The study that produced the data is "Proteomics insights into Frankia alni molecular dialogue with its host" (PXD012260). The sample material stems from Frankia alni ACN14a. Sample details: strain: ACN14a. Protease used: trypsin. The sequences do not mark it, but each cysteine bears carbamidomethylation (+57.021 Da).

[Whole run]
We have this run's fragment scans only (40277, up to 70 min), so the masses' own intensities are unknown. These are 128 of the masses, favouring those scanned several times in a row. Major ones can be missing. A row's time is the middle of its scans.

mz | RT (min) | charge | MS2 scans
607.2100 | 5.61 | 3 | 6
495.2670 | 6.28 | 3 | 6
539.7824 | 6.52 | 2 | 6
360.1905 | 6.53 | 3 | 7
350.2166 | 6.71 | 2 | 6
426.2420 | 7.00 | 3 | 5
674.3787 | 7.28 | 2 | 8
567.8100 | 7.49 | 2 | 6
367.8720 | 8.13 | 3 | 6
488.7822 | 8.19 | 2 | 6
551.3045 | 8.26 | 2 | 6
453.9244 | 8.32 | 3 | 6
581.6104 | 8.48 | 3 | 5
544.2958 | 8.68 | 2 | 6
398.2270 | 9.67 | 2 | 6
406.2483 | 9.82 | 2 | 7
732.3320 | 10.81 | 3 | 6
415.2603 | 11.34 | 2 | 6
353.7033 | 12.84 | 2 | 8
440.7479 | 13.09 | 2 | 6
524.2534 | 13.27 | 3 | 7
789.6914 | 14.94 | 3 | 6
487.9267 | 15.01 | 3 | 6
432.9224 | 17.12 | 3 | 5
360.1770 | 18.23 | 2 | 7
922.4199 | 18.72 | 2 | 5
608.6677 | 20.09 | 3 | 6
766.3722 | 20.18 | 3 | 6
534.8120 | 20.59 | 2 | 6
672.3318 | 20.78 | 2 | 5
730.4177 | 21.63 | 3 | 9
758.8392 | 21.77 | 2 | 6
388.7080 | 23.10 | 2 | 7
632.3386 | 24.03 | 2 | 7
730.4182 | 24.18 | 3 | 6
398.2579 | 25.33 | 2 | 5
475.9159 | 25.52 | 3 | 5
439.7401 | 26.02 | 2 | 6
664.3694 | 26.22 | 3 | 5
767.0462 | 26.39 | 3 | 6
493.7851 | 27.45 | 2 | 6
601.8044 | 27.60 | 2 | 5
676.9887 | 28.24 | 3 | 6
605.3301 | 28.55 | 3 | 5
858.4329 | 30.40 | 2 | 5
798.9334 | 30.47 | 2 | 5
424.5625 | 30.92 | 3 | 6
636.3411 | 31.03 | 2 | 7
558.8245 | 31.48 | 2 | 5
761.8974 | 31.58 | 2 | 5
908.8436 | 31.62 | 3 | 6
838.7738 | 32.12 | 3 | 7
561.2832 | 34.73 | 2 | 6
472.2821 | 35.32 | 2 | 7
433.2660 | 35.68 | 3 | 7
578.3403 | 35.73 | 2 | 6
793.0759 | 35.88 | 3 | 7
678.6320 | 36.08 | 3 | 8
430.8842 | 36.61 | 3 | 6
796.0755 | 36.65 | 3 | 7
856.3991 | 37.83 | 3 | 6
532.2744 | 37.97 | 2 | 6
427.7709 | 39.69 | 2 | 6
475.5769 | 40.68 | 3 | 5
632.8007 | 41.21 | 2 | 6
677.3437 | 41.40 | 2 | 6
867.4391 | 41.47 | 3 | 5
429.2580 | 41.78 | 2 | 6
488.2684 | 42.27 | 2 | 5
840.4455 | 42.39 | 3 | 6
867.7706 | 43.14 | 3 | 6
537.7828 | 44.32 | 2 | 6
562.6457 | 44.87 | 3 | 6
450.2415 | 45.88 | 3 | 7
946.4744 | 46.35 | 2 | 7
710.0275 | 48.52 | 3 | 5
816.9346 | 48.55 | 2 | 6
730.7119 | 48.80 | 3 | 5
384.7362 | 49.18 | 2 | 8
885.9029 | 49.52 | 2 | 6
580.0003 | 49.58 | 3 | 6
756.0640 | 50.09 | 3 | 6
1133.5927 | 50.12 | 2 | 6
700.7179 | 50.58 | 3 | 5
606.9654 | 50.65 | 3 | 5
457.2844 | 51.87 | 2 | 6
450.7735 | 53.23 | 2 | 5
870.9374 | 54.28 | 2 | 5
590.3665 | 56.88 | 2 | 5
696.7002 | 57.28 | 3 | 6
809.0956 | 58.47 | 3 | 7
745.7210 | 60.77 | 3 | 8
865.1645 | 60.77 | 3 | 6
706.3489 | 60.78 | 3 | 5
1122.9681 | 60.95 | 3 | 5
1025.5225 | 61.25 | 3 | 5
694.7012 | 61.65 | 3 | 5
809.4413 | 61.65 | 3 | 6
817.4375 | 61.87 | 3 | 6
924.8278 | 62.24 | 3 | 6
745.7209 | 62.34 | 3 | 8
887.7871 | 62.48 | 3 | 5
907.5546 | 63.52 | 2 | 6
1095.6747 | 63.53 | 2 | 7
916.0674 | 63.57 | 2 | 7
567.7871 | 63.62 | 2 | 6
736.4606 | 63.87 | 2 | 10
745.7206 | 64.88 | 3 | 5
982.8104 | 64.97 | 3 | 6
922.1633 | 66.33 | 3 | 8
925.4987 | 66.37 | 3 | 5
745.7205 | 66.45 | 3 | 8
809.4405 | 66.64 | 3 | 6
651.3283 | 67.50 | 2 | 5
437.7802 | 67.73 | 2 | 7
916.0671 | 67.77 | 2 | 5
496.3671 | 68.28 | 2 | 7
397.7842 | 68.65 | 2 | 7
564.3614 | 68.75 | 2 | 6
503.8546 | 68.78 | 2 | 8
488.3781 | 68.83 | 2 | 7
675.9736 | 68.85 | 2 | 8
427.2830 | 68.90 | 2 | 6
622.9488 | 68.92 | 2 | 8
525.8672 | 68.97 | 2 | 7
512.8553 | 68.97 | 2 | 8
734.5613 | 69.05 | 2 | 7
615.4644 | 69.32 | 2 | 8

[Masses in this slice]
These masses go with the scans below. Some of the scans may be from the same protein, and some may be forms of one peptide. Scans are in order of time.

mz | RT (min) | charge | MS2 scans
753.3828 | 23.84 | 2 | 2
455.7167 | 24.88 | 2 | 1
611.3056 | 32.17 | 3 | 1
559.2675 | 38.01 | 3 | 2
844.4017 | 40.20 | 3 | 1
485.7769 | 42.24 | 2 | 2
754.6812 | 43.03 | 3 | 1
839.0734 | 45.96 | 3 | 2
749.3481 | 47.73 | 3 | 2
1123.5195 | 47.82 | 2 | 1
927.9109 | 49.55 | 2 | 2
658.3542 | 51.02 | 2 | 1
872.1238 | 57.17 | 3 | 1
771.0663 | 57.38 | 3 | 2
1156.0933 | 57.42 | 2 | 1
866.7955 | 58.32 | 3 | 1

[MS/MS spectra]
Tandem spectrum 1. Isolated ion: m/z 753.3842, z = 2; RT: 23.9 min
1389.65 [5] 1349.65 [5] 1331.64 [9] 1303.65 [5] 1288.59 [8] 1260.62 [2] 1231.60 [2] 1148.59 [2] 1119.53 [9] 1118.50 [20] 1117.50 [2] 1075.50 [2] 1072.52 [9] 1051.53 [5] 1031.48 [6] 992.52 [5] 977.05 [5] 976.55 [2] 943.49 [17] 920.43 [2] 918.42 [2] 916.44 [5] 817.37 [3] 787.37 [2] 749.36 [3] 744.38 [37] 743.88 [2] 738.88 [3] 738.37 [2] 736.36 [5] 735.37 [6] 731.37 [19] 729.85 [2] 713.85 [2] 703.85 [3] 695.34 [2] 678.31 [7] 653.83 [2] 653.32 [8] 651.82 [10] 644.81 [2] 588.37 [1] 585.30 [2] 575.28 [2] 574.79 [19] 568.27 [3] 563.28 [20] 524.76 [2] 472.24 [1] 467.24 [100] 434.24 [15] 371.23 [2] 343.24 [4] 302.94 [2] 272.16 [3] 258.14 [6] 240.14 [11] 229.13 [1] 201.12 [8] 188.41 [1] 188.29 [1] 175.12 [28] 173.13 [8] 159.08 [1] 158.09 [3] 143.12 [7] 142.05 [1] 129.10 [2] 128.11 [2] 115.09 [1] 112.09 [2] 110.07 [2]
Annotated peaks: 112.09 = imm. R-NH3, 158.09 = y1-NH3, 159.08 = internal TG, 173.13 = a2, 175.12 = y1, 201.12 = b2, 229.13 = y2-NH3, 240.14 = b3-H2O, 258.14 = b3, 272.16 = internal TGI, 343.24 = a4, 371.23 = b4, 434.24 = y4, 467.24 = y8^2+, 524.76 = y9^2+, 563.28 = y5, 568.27 = y10^2+, 644.81 = y12-NH3^2+, 653.32 = y12^2+, 678.31 = y6, 695.34 = y13-NH3^2+, 703.85 = y13^2+, 744.38 = p-H2O^2+, 817.37 = y7-NH3, 916.44 = y8-NH3, 943.49 = b9, 1031.48 = y9-NH3, 1072.52 = b10, 1118.50 = y10-NH3, 1231.60 = y11-NH3, 1260.62 = b12, 1303.65 = a13, 1331.64 = b13, 1389.65 = y13-NH3
Proposed sequence: VTGISDVRDETSAR (confidence 0.99)
Protein: DNA gyrase subunit A (gyrA, Q0RUP1)

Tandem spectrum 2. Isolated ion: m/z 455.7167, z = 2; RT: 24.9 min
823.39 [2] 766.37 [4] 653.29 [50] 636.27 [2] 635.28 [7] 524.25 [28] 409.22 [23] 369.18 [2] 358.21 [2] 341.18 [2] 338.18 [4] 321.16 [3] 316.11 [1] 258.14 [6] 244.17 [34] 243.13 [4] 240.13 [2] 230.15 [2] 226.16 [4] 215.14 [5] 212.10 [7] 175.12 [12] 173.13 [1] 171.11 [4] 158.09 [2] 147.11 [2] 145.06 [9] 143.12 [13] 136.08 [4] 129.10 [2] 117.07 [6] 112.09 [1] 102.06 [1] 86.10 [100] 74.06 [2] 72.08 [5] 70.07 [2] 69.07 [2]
Annotated peaks: 86.10 = imm. L/I, 102.06 = imm. E, 112.09 = imm. R-NH3, 117.07 = a2, 136.08 = imm. Y, 143.12 = internal GI-CO, 145.06 = b2, 158.09 = y1-NH3, 171.11 = internal GI, 175.12 = y1, 215.14 = internal IE-CO, 230.15 = a3, 240.13 = b3-H2O, 243.13 = internal IE, 258.14 = b3, 316.11 = internal EDA, 321.16 = y2-NH3, 338.18 = y2, 369.18 = b4-H2O, 409.22 = y3, 524.25 = y4, 635.28 = y5-H2O, 653.29 = y5, 766.37 = y6, 823.39 = y7
Proposed sequence: SGIEDAYR (confidence 0.99)
Protein: DNA gyrase subunit A (gyrA, Q0RUP1)

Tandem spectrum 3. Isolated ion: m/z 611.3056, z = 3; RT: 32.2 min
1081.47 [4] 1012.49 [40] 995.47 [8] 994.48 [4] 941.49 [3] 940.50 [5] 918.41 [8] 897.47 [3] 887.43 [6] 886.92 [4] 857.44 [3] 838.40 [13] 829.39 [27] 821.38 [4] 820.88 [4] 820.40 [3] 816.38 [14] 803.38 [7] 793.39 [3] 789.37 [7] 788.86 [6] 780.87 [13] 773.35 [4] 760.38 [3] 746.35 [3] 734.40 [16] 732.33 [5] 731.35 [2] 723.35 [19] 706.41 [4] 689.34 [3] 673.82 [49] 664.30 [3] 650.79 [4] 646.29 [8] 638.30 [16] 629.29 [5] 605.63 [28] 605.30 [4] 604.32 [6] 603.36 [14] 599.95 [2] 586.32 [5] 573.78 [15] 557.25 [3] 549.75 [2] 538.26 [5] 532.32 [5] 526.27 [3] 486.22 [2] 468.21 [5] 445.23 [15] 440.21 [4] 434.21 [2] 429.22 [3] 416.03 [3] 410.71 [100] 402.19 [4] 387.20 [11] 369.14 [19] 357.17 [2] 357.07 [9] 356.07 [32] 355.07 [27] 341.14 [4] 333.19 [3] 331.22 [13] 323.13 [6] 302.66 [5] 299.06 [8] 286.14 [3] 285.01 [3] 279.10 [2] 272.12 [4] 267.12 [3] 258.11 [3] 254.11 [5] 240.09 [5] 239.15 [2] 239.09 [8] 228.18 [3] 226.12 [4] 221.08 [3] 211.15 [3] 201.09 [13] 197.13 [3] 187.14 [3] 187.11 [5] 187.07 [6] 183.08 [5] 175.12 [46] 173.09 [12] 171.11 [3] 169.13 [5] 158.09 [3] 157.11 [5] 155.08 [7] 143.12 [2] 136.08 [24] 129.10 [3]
Annotated peaks: 136.08 = imm. Y, 157.11 = y1-H2O, 158.09 = y1-NH3, 175.12 = y1, 228.18 = a2, 239.15 = b2-NH3, 279.10 = internal YD, 387.20 = y3, 402.19 = y7-NH3^2+, 410.71 = y7^2+, 434.21 = internal GGYR, 526.27 = y4-NH3, 532.32 = b4, 549.75 = y9^2+, 603.36 = b5, 605.30 = p-H2O^3+, 605.63 = p-NH3^3+, 650.79 = y11^2+, 689.34 = y5-NH3, 706.41 = a6, 723.35 = b12^2+, 732.33 = y12^2+, 734.40 = b6, 746.35 = y6-NH3, 788.86 = y13^2+, 789.37 = y13^2+ isotope, 803.38 = y7-NH3, 820.40 = y7, 820.88 = b14-NH3^2+, 821.38 = b14-NH3^2+ isotope, 829.39 = b14^2+, 838.40 = y14^2+, 897.47 = b7, 918.41 = y8-NH3, 994.48 = b8-H2O, 995.47 = b8-NH3, 1012.49 = b8, 1081.47 = y9-NH3
Proposed sequence: RVLYAMYDGGYRPDR (confidence 0.90)
Protein: DNA gyrase subunit A (gyrA, Q0RUP1)

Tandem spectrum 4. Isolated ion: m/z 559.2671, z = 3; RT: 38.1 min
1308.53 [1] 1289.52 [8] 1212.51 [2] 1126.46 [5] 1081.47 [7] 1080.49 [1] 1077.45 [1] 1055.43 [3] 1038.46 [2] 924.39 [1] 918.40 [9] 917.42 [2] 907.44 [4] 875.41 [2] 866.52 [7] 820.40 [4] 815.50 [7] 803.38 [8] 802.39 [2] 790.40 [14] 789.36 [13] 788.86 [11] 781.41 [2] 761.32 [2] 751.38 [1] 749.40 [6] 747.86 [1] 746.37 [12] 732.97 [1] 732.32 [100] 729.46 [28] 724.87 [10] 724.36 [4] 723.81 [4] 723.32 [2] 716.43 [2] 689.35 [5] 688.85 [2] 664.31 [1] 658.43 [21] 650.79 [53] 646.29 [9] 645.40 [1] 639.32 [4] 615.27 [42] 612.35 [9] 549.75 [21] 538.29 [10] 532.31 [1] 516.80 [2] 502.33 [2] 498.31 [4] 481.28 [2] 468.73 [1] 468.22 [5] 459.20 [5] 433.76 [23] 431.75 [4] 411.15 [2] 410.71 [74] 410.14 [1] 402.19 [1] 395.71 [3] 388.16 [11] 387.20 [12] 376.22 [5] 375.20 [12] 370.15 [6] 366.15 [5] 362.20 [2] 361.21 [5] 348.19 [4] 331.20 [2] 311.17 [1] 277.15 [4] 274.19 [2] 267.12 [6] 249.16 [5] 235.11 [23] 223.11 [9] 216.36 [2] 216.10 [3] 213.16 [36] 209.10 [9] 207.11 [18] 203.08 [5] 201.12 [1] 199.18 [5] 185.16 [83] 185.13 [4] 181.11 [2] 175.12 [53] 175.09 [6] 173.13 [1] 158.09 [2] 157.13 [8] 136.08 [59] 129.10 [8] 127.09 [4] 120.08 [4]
Compared with scan 3, this peptide measures about 156.12 Da lighter. Shared peaks include scan 3's y1, y3, y7, y7^2+, y9^2+, y11^2+, y12^2+ and y13^2+.
Annotated peaks: 136.08 = imm. Y, 158.09 = y1-NH3, 175.09 = internal AM-CO, 175.12 = y1, 185.16 = a2, 203.08 = internal AM, 207.11 = internal YA-CO, 213.16 = b2, 235.11 = internal YA, 249.16 = internal LY-CO, 277.15 = internal LY, 348.19 = internal LYA, 366.15 = internal YAM, 376.22 = b3, 387.20 = y3, 402.19 = y7-NH3^2+, 410.14 = internal MYD, 410.71 = y7^2+, 468.22 = y8^2+, 549.75 = y9^2+, 615.27 = y10^2+, 650.79 = y11^2+, 723.32 = y12-H2O^2+, 723.81 = y12-NH3^2+, 732.32 = y12^2+, 788.86 = y13^2+, 789.36 = y13^2+ isotope, 802.39 = y7-H2O, 803.38 = y7-NH3, 820.40 = y7, 917.42 = y8-H2O, 918.40 = y8-NH3, 1080.49 = y9-H2O, 1081.47 = y9-NH3, 1212.51 = y10-NH3
Proposed sequence: VLYAMYDGGYRPDR (confidence 0.99)
Protein: DNA gyrase subunit A (gyrA, Q0RUP1)

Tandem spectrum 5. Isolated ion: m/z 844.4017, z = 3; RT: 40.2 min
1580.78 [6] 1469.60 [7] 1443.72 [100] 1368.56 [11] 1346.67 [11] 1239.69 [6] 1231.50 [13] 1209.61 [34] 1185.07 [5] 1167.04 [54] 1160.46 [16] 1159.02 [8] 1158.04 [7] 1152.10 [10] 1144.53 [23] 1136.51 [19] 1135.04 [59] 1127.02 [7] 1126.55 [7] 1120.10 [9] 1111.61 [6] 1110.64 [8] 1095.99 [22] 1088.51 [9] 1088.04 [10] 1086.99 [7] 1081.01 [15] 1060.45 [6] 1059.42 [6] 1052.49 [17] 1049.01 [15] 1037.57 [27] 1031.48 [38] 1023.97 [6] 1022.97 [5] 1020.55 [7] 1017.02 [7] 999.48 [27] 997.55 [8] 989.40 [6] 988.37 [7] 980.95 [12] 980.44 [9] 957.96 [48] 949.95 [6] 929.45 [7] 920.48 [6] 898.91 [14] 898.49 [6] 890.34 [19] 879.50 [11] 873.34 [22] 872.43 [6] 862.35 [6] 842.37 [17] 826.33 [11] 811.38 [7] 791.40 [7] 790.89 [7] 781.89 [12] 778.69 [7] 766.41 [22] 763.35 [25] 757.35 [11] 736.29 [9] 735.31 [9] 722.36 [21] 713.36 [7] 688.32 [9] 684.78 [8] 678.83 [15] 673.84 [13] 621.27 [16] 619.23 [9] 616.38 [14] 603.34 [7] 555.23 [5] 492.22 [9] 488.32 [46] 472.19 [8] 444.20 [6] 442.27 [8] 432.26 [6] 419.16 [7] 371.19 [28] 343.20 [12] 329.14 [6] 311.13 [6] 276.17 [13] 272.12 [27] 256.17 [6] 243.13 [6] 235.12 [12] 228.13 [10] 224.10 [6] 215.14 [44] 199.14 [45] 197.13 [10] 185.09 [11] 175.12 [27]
Annotated peaks: 175.12 = y1, 197.13 = internal TL-H2O, 199.14 = b2, 215.14 = internal TL, 235.12 = internal HP, 256.17 = b3, 272.12 = internal VGD, 343.20 = a4, 371.19 = b4, 419.16 = internal GDVM[Oxidation], 472.19 = internal GNYH, 488.32 = y4, 603.34 = y5, 673.84 = y12^2+, 713.36 = y13-H2O^2+, 722.36 = y13^2+, 766.41 = y6, 781.89 = y14-H2O^2+, 790.89 = y14^2+, 811.38 = y22^3+, 872.43 = y15^2+, 879.50 = y7, 929.45 = y16^2+, 957.96 = y17^2+, 999.48 = y18-CH4SO^2+, 1020.55 = y9-NH3, 1022.97 = y18-NH3^2+, 1031.48 = y18^2+, 1037.57 = y9, 1049.01 = y19-CH4SO^2+, 1081.01 = y19^2+, 1135.04 = y21-CH4SO^2+, 1158.04 = y21-H2O^2+, 1167.04 = y21^2+, 1209.61 = y11, 1346.67 = y12, 1443.72 = y13, 1580.78 = y14
Proposed sequence: VVGDVM[Oxidation]GNYHPHGDSAIYDTLVR (confidence 0.99)
Protein: DNA gyrase subunit A (gyrA, Q0RUP1)

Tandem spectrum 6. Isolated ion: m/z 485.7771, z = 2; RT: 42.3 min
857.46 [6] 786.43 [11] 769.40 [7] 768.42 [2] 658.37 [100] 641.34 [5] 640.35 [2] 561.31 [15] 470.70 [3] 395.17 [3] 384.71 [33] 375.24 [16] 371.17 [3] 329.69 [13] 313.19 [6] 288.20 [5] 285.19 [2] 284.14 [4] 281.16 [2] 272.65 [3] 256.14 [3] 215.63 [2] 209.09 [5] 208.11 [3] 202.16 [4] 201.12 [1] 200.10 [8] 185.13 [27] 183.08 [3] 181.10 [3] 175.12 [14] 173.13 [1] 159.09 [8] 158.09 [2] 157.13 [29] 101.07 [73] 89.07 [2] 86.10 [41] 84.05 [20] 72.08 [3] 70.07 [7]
Annotated peaks: 70.07 = imm. P, 84.05 = imm. Q-NH3, 86.10 = imm. L/I, 101.07 = imm. Q, 157.13 = a2, 158.09 = y1-NH3, 159.09 = imm. W, 173.13 = internal SL-CO, 175.12 = y1, 185.13 = b2, 200.10 = internal AQ, 201.12 = internal SL, 256.14 = internal PW-CO, 272.65 = y4-NH3^2+, 281.16 = y4^2+, 284.14 = internal PW, 285.19 = a3, 288.20 = y2, 313.19 = b3, 329.69 = y5^2+, 371.17 = internal PWS, 375.24 = y3, 384.71 = y6-H2O^2+, 561.31 = y4, 640.35 = y5-H2O, 641.34 = y5-NH3, 658.37 = y5, 768.42 = y6-H2O, 769.40 = y6-NH3, 786.43 = y6, 857.46 = y7
Proposed sequence: LAQPWSLR (confidence 0.99)
Protein: DNA gyrase subunit A (gyrA, Q0RUP1)

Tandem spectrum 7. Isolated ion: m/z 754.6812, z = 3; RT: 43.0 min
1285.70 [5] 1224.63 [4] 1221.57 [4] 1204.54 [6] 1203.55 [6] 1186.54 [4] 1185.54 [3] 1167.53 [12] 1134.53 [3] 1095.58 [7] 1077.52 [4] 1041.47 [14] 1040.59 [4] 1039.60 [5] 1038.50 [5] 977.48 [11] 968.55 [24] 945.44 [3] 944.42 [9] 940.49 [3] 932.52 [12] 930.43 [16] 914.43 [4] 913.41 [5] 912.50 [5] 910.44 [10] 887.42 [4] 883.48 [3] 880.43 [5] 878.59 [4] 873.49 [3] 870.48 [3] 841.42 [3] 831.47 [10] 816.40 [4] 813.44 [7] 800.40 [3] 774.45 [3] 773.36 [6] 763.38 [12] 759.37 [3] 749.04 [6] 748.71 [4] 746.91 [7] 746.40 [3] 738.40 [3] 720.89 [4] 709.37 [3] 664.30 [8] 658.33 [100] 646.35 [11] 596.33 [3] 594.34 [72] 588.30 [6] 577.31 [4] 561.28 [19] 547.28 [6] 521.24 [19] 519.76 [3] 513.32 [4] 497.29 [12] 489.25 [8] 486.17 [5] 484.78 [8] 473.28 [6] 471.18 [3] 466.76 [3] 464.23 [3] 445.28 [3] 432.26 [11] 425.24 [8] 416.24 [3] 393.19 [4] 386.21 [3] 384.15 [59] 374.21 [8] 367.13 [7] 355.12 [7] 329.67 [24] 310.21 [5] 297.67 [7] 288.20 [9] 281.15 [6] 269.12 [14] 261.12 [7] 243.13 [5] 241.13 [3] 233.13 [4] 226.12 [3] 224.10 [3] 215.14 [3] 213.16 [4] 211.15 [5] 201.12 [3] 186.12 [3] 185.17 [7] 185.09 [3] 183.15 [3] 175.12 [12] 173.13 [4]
Annotated peaks: 175.12 = y1, 224.10 = y4-NH3^2+, 233.13 = a2, 261.12 = b2, 269.12 = internal PGN, 281.15 = y5^2+, 297.67 = y6-CH4SO^2+, 310.21 = internal PLV, 329.67 = y6^2+, 374.21 = b3, 384.15 = internal PGND, 393.19 = y3, 425.24 = internal PLVD, 445.28 = a4, 464.23 = y4, 473.28 = b4, 489.25 = y10-CH4SO^2+, 497.29 = y5-CH4SO, 521.24 = y10^2+, 561.28 = y5, 588.30 = b5, 594.34 = y6-CH4SO, 658.33 = y6, 759.37 = b7, 773.36 = y7, 816.40 = b8, 880.43 = y9-CH4SO, 887.42 = y8, 913.41 = b9-NH3, 930.43 = b9, 944.42 = y9, 977.48 = y10-CH4SO, 1041.47 = y10, 1077.52 = b10, 1134.53 = b11, 1167.53 = y12-H2O, 1185.54 = y12, 1186.54 = y12 isotope, 1203.55 = b12-H2O, 1204.54 = b12-NH3, 1221.57 = b12
Proposed sequence: YPLVDGNGNFGSPGNDPPAAM[Oxidation]R (confidence 0.99)
Protein: DNA gyrase subunit A (gyrA, Q0RUP1)

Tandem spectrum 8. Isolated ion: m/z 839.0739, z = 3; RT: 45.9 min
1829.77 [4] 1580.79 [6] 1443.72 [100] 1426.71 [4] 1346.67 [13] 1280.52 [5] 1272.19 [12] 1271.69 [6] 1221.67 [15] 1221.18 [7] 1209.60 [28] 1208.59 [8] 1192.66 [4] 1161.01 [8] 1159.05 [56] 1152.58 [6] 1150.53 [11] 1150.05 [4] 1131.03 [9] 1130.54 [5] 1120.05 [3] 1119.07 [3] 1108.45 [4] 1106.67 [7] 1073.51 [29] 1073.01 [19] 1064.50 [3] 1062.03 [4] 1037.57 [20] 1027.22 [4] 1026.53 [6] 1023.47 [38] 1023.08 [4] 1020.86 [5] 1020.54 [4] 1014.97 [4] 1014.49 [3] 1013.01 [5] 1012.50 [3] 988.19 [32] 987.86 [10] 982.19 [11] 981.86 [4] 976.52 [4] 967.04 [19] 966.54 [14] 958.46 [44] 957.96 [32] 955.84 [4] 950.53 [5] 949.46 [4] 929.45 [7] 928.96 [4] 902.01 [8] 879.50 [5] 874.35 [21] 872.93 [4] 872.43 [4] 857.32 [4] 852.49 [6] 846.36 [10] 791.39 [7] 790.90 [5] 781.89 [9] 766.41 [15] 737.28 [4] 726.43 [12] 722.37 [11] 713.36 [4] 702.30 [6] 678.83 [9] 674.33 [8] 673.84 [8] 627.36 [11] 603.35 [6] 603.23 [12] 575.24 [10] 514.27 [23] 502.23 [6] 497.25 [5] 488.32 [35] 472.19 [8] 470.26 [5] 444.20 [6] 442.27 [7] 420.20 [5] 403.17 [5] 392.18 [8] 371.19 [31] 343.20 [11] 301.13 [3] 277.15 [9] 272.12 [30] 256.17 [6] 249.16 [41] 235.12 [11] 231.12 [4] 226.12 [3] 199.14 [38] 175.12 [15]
Against scan 5, this peptide measures about 15.98 Da lighter. Recurring here: scan 5's y12^2+, y13, y13^2+, y14, y14^2+, y15^2+, y16^2+ and y17^2+. Moved by the same mass, divided by the ion's charge: scan 5's y18^2+ to 1023.47, y19^2+ to 1073.01, y21^2+ to 1159.05.
Annotated peaks: 175.12 = y1, 199.14 = b2, 231.12 = internal VM, 235.12 = internal HP, 249.16 = internal IY-CO, 256.17 = b3, 272.12 = internal VGD, 277.15 = internal IY, 301.13 = internal YH, 343.20 = a4, 371.19 = b4, 392.18 = internal IYD, 403.17 = internal GDVM, 442.27 = a5, 470.26 = b5, 472.19 = internal GNYH, 488.32 = y4, 603.35 = y5, 673.84 = y12^2+, 713.36 = y13-H2O^2+, 722.37 = y13^2+, 766.41 = y6, 781.89 = y14-H2O^2+, 790.90 = y14^2+, 791.39 = y14^2+ isotope, 872.43 = y15^2+, 872.93 = y15^2+ isotope, 879.50 = y7, 929.45 = y16^2+, 950.53 = y8, 957.96 = y17^2+, 958.46 = y17^2+ isotope, 1014.49 = y18-H2O^2+, 1014.97 = y18-NH3^2+, 1020.54 = y9-NH3, 1023.47 = y18^2+, 1037.57 = y9, 1064.50 = y19-NH3^2+, 1073.01 = y19^2+, 1073.51 = y19^2+ isotope, 1130.54 = y20^2+, 1150.53 = y21-NH3^2+, 1152.58 = y10, 1159.05 = y21^2+, 1208.59 = y22^2+, 1209.60 = y11, 1346.67 = y12, 1426.71 = y13-NH3, 1443.72 = y13, 1580.79 = y14
Proposed sequence: VVGDVMGNYHPHGDSAIYDTLVR (confidence 0.99)
Protein: DNA gyrase subunit A (gyrA, Q0RUP1)

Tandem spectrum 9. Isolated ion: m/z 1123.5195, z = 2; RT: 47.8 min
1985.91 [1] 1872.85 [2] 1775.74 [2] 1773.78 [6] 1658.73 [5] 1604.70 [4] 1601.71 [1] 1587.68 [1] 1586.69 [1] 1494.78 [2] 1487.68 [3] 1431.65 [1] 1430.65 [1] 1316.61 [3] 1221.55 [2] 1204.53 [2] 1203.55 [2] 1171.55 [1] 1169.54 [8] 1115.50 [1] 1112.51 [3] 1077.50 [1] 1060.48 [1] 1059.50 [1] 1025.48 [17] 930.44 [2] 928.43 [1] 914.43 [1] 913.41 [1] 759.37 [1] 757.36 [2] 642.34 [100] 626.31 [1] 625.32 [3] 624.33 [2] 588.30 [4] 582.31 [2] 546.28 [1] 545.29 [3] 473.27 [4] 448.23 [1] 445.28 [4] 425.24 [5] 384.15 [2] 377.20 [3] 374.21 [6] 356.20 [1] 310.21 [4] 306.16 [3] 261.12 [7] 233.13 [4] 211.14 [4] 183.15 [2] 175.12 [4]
Relative to scan 7, this peptide measures about 16.00 Da lighter. Shared peaks include that scan's b3, b4, b5, b7, b9, b10, b12 and y1. Moved by the same mass: scan 7's y3 to 377.20, y4 to 448.23, y5 to 545.29, y6 to 642.34, y7 to 757.36.
Annotated peaks: 175.12 = y1, 183.15 = internal PL-CO, 211.14 = internal PL, 233.13 = a2, 261.12 = b2, 306.16 = y2, 310.21 = internal PLV, 356.20 = b3-H2O, 374.21 = b3, 377.20 = y3, 384.15 = internal PGND, 425.24 = internal PLVD, 445.28 = a4, 448.23 = y4, 473.27 = b4, 545.29 = y5, 588.30 = b5, 625.32 = y6-NH3, 642.34 = y6, 757.36 = y7, 759.37 = b7, 913.41 = b9-NH3, 928.43 = y9, 930.44 = b9, 1025.48 = y10, 1059.50 = b10-H2O, 1060.48 = b10-NH3, 1077.50 = b10, 1112.51 = y11, 1169.54 = y12, 1203.55 = b12-H2O, 1204.53 = b12-NH3, 1221.55 = b12, 1316.61 = y13, 1430.65 = y14, 1431.65 = y14 isotope, 1487.68 = y15, 1586.69 = b16-H2O, 1587.68 = b16-NH3, 1601.71 = y16, 1604.70 = b16, 1658.73 = y17, 1773.78 = y18, 1985.91 = y20
Proposed sequence: YPLVDGNGNFGSPGNDPPAAMR (confidence 0.99)
Protein: DNA gyrase subunit A (gyrA, Q0RUP1)

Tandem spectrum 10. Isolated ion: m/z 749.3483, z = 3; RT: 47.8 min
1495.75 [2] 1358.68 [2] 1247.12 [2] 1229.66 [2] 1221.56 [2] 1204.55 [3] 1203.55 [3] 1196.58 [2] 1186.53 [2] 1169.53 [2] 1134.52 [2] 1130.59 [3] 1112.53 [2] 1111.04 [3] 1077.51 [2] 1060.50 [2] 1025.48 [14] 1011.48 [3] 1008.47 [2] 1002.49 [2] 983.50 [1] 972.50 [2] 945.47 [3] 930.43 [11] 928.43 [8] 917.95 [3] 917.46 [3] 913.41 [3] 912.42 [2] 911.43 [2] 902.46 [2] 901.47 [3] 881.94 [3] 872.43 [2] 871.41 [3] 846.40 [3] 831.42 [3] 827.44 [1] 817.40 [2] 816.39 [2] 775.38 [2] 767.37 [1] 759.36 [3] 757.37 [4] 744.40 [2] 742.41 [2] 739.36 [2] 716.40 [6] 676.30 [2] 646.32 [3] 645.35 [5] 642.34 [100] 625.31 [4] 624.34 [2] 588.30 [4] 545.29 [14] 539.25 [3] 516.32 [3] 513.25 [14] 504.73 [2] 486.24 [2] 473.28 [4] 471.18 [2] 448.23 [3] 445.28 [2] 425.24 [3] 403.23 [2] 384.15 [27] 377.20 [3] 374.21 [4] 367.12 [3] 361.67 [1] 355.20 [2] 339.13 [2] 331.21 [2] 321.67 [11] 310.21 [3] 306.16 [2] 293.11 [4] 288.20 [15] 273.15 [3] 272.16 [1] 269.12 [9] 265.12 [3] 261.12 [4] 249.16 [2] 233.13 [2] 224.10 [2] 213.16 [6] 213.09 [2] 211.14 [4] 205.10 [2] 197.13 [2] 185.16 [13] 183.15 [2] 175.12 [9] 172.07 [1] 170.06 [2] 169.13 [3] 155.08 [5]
Same neutral mass as scan 9, in a different charge state and at about the same time. The peaks in common include that scan's y4, y5, y6, y7, y9, y10, y11 and y12.
Annotated peaks: 155.08 = internal PG, 172.07 = internal GN, 175.12 = y1, 183.15 = internal PL-CO, 185.16 = internal LV-CO, 205.10 = internal FG, 211.14 = internal PL, 213.09 = internal DP, 213.16 = internal LV, 233.13 = a2, 261.12 = b2, 269.12 = internal PGN, 273.15 = y5^2+, 306.16 = y2, 310.21 = internal PLV, 321.67 = y6^2+, 374.21 = b3, 377.20 = y3, 384.15 = internal PGND, 425.24 = internal PLVD, 445.28 = a4, 448.23 = y4, 473.28 = b4, 504.73 = y10-NH3^2+, 513.25 = y10^2+, 545.29 = y5, 588.30 = b5, 625.31 = y6-NH3, 642.34 = y6, 739.36 = y7-H2O, 757.37 = y7, 759.36 = b7, 816.39 = b8, 871.41 = y8, 912.42 = b9-H2O, 913.41 = b9-NH3, 928.43 = y9, 930.43 = b9, 1008.47 = y10-NH3, 1025.48 = y10, 1077.51 = b10, 1112.53 = y11, 1134.52 = b11, 1169.53 = y12, 1203.55 = b12-H2O, 1204.55 = b12-H2O isotope, 1221.56 = b12
Proposed sequence: YPLVDGNGNFGSPGNDPPAAMR (confidence 0.99)
Protein: DNA gyrase subunit A (gyrA, Q0RUP1)

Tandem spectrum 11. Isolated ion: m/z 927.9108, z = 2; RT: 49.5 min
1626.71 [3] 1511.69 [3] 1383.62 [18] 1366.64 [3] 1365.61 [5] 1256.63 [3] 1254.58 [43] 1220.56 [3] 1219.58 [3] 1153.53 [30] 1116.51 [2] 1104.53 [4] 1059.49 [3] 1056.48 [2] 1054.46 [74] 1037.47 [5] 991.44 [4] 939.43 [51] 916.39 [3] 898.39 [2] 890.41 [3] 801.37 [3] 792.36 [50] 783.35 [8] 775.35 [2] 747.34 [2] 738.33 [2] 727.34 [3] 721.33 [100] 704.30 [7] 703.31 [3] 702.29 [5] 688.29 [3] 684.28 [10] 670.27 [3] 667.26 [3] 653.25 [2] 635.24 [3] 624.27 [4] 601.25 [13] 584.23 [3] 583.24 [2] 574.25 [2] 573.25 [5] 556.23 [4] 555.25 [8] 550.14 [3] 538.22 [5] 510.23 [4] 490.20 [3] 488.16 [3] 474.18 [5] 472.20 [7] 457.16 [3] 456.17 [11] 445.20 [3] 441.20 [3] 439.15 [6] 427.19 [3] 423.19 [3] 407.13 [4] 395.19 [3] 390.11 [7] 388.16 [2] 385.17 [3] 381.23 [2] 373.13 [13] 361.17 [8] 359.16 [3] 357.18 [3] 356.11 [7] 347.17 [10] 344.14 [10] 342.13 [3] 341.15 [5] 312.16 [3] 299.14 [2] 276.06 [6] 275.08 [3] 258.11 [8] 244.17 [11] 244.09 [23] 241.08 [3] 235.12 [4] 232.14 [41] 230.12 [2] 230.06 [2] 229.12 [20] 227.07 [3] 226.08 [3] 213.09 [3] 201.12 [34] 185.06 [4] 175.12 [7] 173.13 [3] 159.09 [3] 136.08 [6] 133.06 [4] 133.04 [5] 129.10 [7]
Annotated peaks: 136.08 = imm. Y, 175.12 = y1, 201.12 = a2, 229.12 = b2, 232.14 = y2, 244.09 = internal DQ, 258.11 = internal QE, 341.15 = internal QET-H2O, 344.14 = b3, 347.17 = y3, 357.18 = internal IDQ, 359.16 = internal QET, 373.13 = internal DQE, 472.20 = b4, 474.18 = internal DQET, 490.20 = internal PNYD, 510.23 = y4, 573.25 = a5, 583.24 = b5-H2O, 584.23 = b5-NH3, 601.25 = b5, 624.27 = y5, 684.28 = b6-H2O, 702.29 = b6, 703.31 = y6-H2O, 704.30 = y6-NH3, 721.33 = y6, 747.34 = y13-H2O^2+, 783.35 = b7-H2O, 792.36 = y7, 916.39 = b8, 939.43 = y8, 1054.46 = y9, 1153.53 = y10, 1254.58 = y11, 1365.61 = y12-H2O, 1383.62 = y12, 1626.71 = y14
Proposed sequence: DIDQETVDFAPNYDGR (confidence 0.99)
Protein: DNA gyrase subunit A (gyrA, Q0RUP1)

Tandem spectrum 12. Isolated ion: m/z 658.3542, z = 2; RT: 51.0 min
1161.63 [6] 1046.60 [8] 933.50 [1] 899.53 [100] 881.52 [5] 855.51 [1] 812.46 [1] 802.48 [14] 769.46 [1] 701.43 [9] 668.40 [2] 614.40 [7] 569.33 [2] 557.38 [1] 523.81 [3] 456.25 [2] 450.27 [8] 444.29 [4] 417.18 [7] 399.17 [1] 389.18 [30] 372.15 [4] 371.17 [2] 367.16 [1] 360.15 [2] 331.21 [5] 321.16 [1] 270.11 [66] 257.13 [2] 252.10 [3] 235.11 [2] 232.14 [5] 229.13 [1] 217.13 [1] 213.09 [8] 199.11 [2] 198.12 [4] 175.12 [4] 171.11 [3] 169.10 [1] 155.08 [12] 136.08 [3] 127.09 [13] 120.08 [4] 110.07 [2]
Annotated peaks: 120.08 = imm. F, 127.09 = a2, 155.08 = b2, 171.11 = internal GL, 175.12 = y1, 199.11 = internal PT, 213.09 = internal PD, 232.14 = y2, 252.10 = b3-H2O, 270.11 = b3, 331.21 = y3, 360.15 = internal PDF, 389.18 = a4, 399.17 = b4-H2O, 417.18 = b4, 444.29 = y4, 450.27 = y9^2+, 456.25 = internal PTSGL, 523.81 = y10^2+, 557.38 = y5, 614.40 = y6, 701.43 = y7, 802.48 = y8, 881.52 = y9-H2O, 899.53 = y9, 1046.60 = y10, 1161.63 = y11
Proposed sequence: GPDFPTSGLIVGR (confidence 0.99)
Protein: DNA gyrase subunit A (gyrA, Q0RUP1)

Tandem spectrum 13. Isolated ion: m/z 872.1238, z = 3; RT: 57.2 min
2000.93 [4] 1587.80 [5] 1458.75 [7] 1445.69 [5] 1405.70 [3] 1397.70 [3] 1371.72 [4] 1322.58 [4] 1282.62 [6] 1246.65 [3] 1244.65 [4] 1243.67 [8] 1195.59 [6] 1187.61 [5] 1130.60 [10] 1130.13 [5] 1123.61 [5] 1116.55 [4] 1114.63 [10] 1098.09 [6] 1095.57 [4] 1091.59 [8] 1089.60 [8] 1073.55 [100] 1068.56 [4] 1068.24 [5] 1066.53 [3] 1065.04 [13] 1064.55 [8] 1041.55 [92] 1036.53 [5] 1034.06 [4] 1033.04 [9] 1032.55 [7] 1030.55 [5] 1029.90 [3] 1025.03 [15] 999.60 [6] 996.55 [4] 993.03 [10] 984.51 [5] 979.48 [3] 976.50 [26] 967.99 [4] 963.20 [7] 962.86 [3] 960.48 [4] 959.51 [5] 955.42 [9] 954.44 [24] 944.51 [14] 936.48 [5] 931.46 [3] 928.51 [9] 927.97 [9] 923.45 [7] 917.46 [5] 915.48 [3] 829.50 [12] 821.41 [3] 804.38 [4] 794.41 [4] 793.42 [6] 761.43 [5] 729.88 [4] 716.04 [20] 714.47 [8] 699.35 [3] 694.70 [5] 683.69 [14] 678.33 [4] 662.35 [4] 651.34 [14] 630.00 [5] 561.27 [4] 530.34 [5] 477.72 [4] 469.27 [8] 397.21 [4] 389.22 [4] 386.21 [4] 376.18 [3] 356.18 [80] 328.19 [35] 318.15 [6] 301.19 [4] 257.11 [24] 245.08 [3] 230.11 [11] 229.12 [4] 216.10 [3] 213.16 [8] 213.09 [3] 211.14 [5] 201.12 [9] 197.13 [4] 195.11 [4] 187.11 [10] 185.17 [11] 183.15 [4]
Annotated peaks: 229.12 = a2, 257.11 = b2, 328.19 = a3, 356.18 = b3, 389.22 = internal PPPP, 397.21 = internal EPIG, 469.27 = b4, 678.33 = y5, 793.42 = y13^2+, 927.97 = y16^2+, 944.51 = y17-CH4SO^2+, 967.99 = y17-NH3^2+, 976.50 = y17^2+, 993.03 = y18-CH4SO^2+, 1025.03 = y18^2+, 1041.55 = y19-CH4SO^2+, 1064.55 = y19-H2O^2+, 1065.04 = y19-NH3^2+, 1073.55 = y19^2+, 1123.61 = y10-CH4SO, 1187.61 = y10
Proposed sequence: [Acetyl]-VDVLPPPPGDRIEPIGIEVEM[Oxidation]QR (confidence 0.90)
Protein: DNA gyrase subunit A (gyrA, Q0RUP1)

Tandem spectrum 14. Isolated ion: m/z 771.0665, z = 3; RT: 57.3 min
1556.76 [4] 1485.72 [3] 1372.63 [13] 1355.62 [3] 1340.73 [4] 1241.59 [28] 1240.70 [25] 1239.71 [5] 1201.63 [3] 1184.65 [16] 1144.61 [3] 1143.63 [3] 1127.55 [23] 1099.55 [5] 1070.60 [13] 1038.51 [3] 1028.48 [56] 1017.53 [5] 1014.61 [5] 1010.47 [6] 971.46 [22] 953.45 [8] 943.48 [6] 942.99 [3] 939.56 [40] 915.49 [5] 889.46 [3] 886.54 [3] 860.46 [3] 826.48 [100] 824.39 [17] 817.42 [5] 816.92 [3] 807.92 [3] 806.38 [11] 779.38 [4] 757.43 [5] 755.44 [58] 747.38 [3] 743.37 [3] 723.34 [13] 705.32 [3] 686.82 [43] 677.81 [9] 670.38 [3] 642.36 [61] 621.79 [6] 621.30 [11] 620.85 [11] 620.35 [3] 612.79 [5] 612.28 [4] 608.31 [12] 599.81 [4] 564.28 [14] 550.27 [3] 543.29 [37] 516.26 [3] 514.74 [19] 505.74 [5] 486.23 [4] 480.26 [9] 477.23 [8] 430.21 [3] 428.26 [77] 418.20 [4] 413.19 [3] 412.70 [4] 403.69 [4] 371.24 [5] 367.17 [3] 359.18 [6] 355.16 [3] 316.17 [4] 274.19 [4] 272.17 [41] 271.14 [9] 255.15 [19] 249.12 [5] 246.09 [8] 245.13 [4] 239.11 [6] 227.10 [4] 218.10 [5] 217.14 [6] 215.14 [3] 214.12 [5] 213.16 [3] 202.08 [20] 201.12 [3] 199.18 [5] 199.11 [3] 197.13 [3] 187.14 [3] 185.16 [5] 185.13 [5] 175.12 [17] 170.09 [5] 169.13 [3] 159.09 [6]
Annotated peaks: 169.13 = internal VP-CO, 175.12 = y1, 185.13 = internal LA, 185.16 = internal IV-CO, 197.13 = internal VP, 213.16 = internal IV, 214.12 = internal VN, 217.14 = internal ML-CO, 218.10 = internal NM-CO, 239.11 = b2, 245.13 = internal ML, 246.09 = internal NM, 249.12 = internal TF, 255.15 = y2-NH3, 271.14 = internal GVN, 272.17 = y2, 316.17 = internal MLA, 359.18 = internal NML, 367.17 = b3, 371.24 = y3, 403.69 = b7-H2O^2+, 412.70 = b7^2+, 428.26 = y4, 430.21 = internal NMLA, 477.23 = b8-H2O^2+, 480.26 = b4, 486.23 = b8^2+, 505.74 = b9-H2O^2+, 514.74 = b9^2+, 543.29 = y5, 564.28 = b10^2+, 608.31 = b5, 612.79 = b11-NH3^2+, 621.30 = b11^2+, 642.36 = y6, 677.81 = b12-H2O^2+, 686.82 = b12^2+, 723.34 = b6, 755.44 = y7, 806.38 = b7-H2O, 824.39 = b7, 826.48 = y8, 939.56 = y9, 953.45 = b8-H2O, 971.46 = b8, 1010.47 = b9-H2O, 1028.48 = b9, 1070.60 = y10, 1099.55 = a10, 1127.55 = b10, 1184.65 = y11, 1241.59 = b11, 1340.73 = y13, 1372.63 = b12, 1485.72 = b13, 1556.76 = b14
Proposed sequence: HTQLQDTFGVNMLAIVDGVPR (confidence 0.99)
Protein: DNA gyrase subunit A (gyrA, Q0RUP1)

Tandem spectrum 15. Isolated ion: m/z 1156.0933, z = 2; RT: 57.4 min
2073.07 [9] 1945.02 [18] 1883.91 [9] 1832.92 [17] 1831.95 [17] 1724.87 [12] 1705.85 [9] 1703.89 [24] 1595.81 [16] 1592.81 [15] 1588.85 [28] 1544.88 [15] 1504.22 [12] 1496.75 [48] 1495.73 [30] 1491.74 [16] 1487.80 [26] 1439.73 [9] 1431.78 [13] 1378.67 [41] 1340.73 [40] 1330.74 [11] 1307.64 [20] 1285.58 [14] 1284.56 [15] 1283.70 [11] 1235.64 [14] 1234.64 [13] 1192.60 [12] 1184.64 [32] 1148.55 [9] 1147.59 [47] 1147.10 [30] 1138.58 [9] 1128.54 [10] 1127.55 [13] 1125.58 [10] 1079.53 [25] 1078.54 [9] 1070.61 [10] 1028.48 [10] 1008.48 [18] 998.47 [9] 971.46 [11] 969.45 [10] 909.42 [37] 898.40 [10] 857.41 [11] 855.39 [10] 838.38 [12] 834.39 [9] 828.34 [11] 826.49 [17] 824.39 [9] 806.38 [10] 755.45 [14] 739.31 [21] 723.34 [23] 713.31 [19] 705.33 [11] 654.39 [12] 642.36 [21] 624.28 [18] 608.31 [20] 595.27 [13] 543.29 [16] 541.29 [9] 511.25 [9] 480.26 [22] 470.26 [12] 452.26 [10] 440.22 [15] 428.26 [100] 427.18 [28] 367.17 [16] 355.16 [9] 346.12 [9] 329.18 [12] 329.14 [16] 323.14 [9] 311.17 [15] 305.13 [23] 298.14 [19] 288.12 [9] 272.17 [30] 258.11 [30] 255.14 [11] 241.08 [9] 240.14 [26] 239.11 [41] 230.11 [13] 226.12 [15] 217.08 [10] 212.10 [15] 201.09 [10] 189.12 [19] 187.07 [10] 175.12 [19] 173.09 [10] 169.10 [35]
Same neutral mass as scan 14, at another charge and at about the same time. Shared peaks include that scan's y4, y5, y6, y7, y8, y10, y11 and y13.
Annotated peaks: 175.12 = y1, 212.10 = internal TQ-H2O, 217.08 = internal DT, 230.11 = internal TQ, 239.11 = b2, 255.14 = y2-NH3, 272.17 = y2, 367.17 = b3, 428.26 = y4, 452.26 = a4, 480.26 = b4, 543.29 = y5, 608.31 = b5, 642.36 = y6, 705.33 = b6-H2O, 723.34 = b6, 755.45 = y7, 806.38 = b7-H2O, 824.39 = b7, 826.49 = y8, 971.46 = b8, 1028.48 = b9, 1070.61 = y10, 1127.55 = b10, 1147.10 = p-H2O^2+, 1147.59 = p-NH3^2+, 1184.64 = y11, 1283.70 = y12, 1340.73 = y13, 1487.80 = y14, 1588.85 = y15, 1703.89 = y16, 1831.95 = y17, 1883.91 = b17, 1945.02 = y18, 2073.07 = y19
Proposed sequence: HTQLQDTFGVNMLAIVDGVPR (confidence 0.99)
Protein: DNA gyrase subunit A (gyrA, Q0RUP1)

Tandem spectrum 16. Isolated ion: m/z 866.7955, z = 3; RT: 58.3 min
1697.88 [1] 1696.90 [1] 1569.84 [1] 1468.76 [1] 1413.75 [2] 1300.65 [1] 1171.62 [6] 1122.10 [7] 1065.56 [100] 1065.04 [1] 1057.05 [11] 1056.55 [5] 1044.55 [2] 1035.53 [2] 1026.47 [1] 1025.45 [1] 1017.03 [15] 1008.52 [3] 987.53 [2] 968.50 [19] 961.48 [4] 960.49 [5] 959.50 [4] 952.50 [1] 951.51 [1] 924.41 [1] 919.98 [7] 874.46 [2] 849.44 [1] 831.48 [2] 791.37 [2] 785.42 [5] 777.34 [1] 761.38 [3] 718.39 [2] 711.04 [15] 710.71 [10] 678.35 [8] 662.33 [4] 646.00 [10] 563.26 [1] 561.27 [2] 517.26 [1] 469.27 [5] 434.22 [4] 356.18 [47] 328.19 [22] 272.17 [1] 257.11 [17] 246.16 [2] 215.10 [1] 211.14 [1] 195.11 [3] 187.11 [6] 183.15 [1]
Compared with scan 13, the neutral mass is about 15.98 Da lighter. Recurring here: scan 13's b2, b3 and b4. Moved by the same mass, divided by the ion's charge: scan 13's y5 to 662.33, y10 to 1171.62, y13^2+ to 785.42, y16^2+ to 919.98, y17^2+ to 968.50.
Annotated peaks: 183.15 = internal LP-CO, 187.11 = internal DV-CO, 195.11 = internal PP, 211.14 = internal LP, 215.10 = internal DV, 257.11 = b2, 328.19 = a3, 356.18 = b3, 434.22 = y3, 469.27 = b4, 561.27 = internal PPPPGD, 563.26 = y4, 662.33 = y5, 785.42 = y13^2+, 791.37 = y6, 919.98 = y16^2+, 959.50 = y17-H2O^2+, 961.48 = y8, 968.50 = y17^2+, 1008.52 = y18-NH3^2+, 1017.03 = y18^2+, 1056.55 = y9-H2O, 1057.05 = y19-NH3^2+, 1065.56 = y19^2+, 1122.10 = y20^2+, 1171.62 = y10, 1300.65 = y11, 1413.75 = y12, 1569.84 = y13
Proposed sequence: [Acetyl]-VDVLPPPPGDRIEPIGIEVEMQR (confidence 0.99)
Protein: DNA gyrase subunit A (gyrA, Q0RUP1)

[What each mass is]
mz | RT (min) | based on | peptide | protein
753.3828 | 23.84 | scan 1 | VTGISDVRDETSAR | gyrA
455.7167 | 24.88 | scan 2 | SGIEDAYR | gyrA
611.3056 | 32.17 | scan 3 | RVLYAMYDGGYRPDR | gyrA
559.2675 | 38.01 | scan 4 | VLYAMYDGGYRPDR | gyrA
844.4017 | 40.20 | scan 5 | VVGDVM[Oxidation]GNYHPHGDSAIYDTLVR | gyrA
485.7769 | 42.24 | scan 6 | LAQPWSLR | gyrA
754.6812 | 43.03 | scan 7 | YPLVDGNGNFGSPGNDPPAAM[Oxidation]R | gyrA
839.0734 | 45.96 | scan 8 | VVGDVMGNYHPHGDSAIYDTLVR | gyrA
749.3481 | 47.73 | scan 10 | YPLVDGNGNFGSPGNDPPAAMR | gyrA
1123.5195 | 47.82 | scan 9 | YPLVDGNGNFGSPGNDPPAAMR | gyrA
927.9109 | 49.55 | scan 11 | DIDQETVDFAPNYDGR | gyrA
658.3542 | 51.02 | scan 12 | GPDFPTSGLIVGR | gyrA
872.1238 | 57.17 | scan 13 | [Acetyl]-VDVLPPPPGDRIEPIGIEVEM[Oxidation]QR | gyrA
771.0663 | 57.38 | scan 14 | HTQLQDTFGVNMLAIVDGVPR | gyrA
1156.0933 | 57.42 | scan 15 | HTQLQDTFGVNMLAIVDGVPR | gyrA
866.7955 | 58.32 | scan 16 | [Acetyl]-VDVLPPPPGDRIEPIGIEVEMQR | gyrA

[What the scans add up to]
- Scans 1, 2, 3, 4, 5, 6, 7, 8, 9, 10, 11, 12, 13, 14, 15 and 16: 11 peptides of DNA gyrase subunit A (gyrA, Q0RUP1). These scans cover residues 2-24, 52-66, 74-126, 142-157, 223-243, 293-306 and 331-351 of its 834 residues.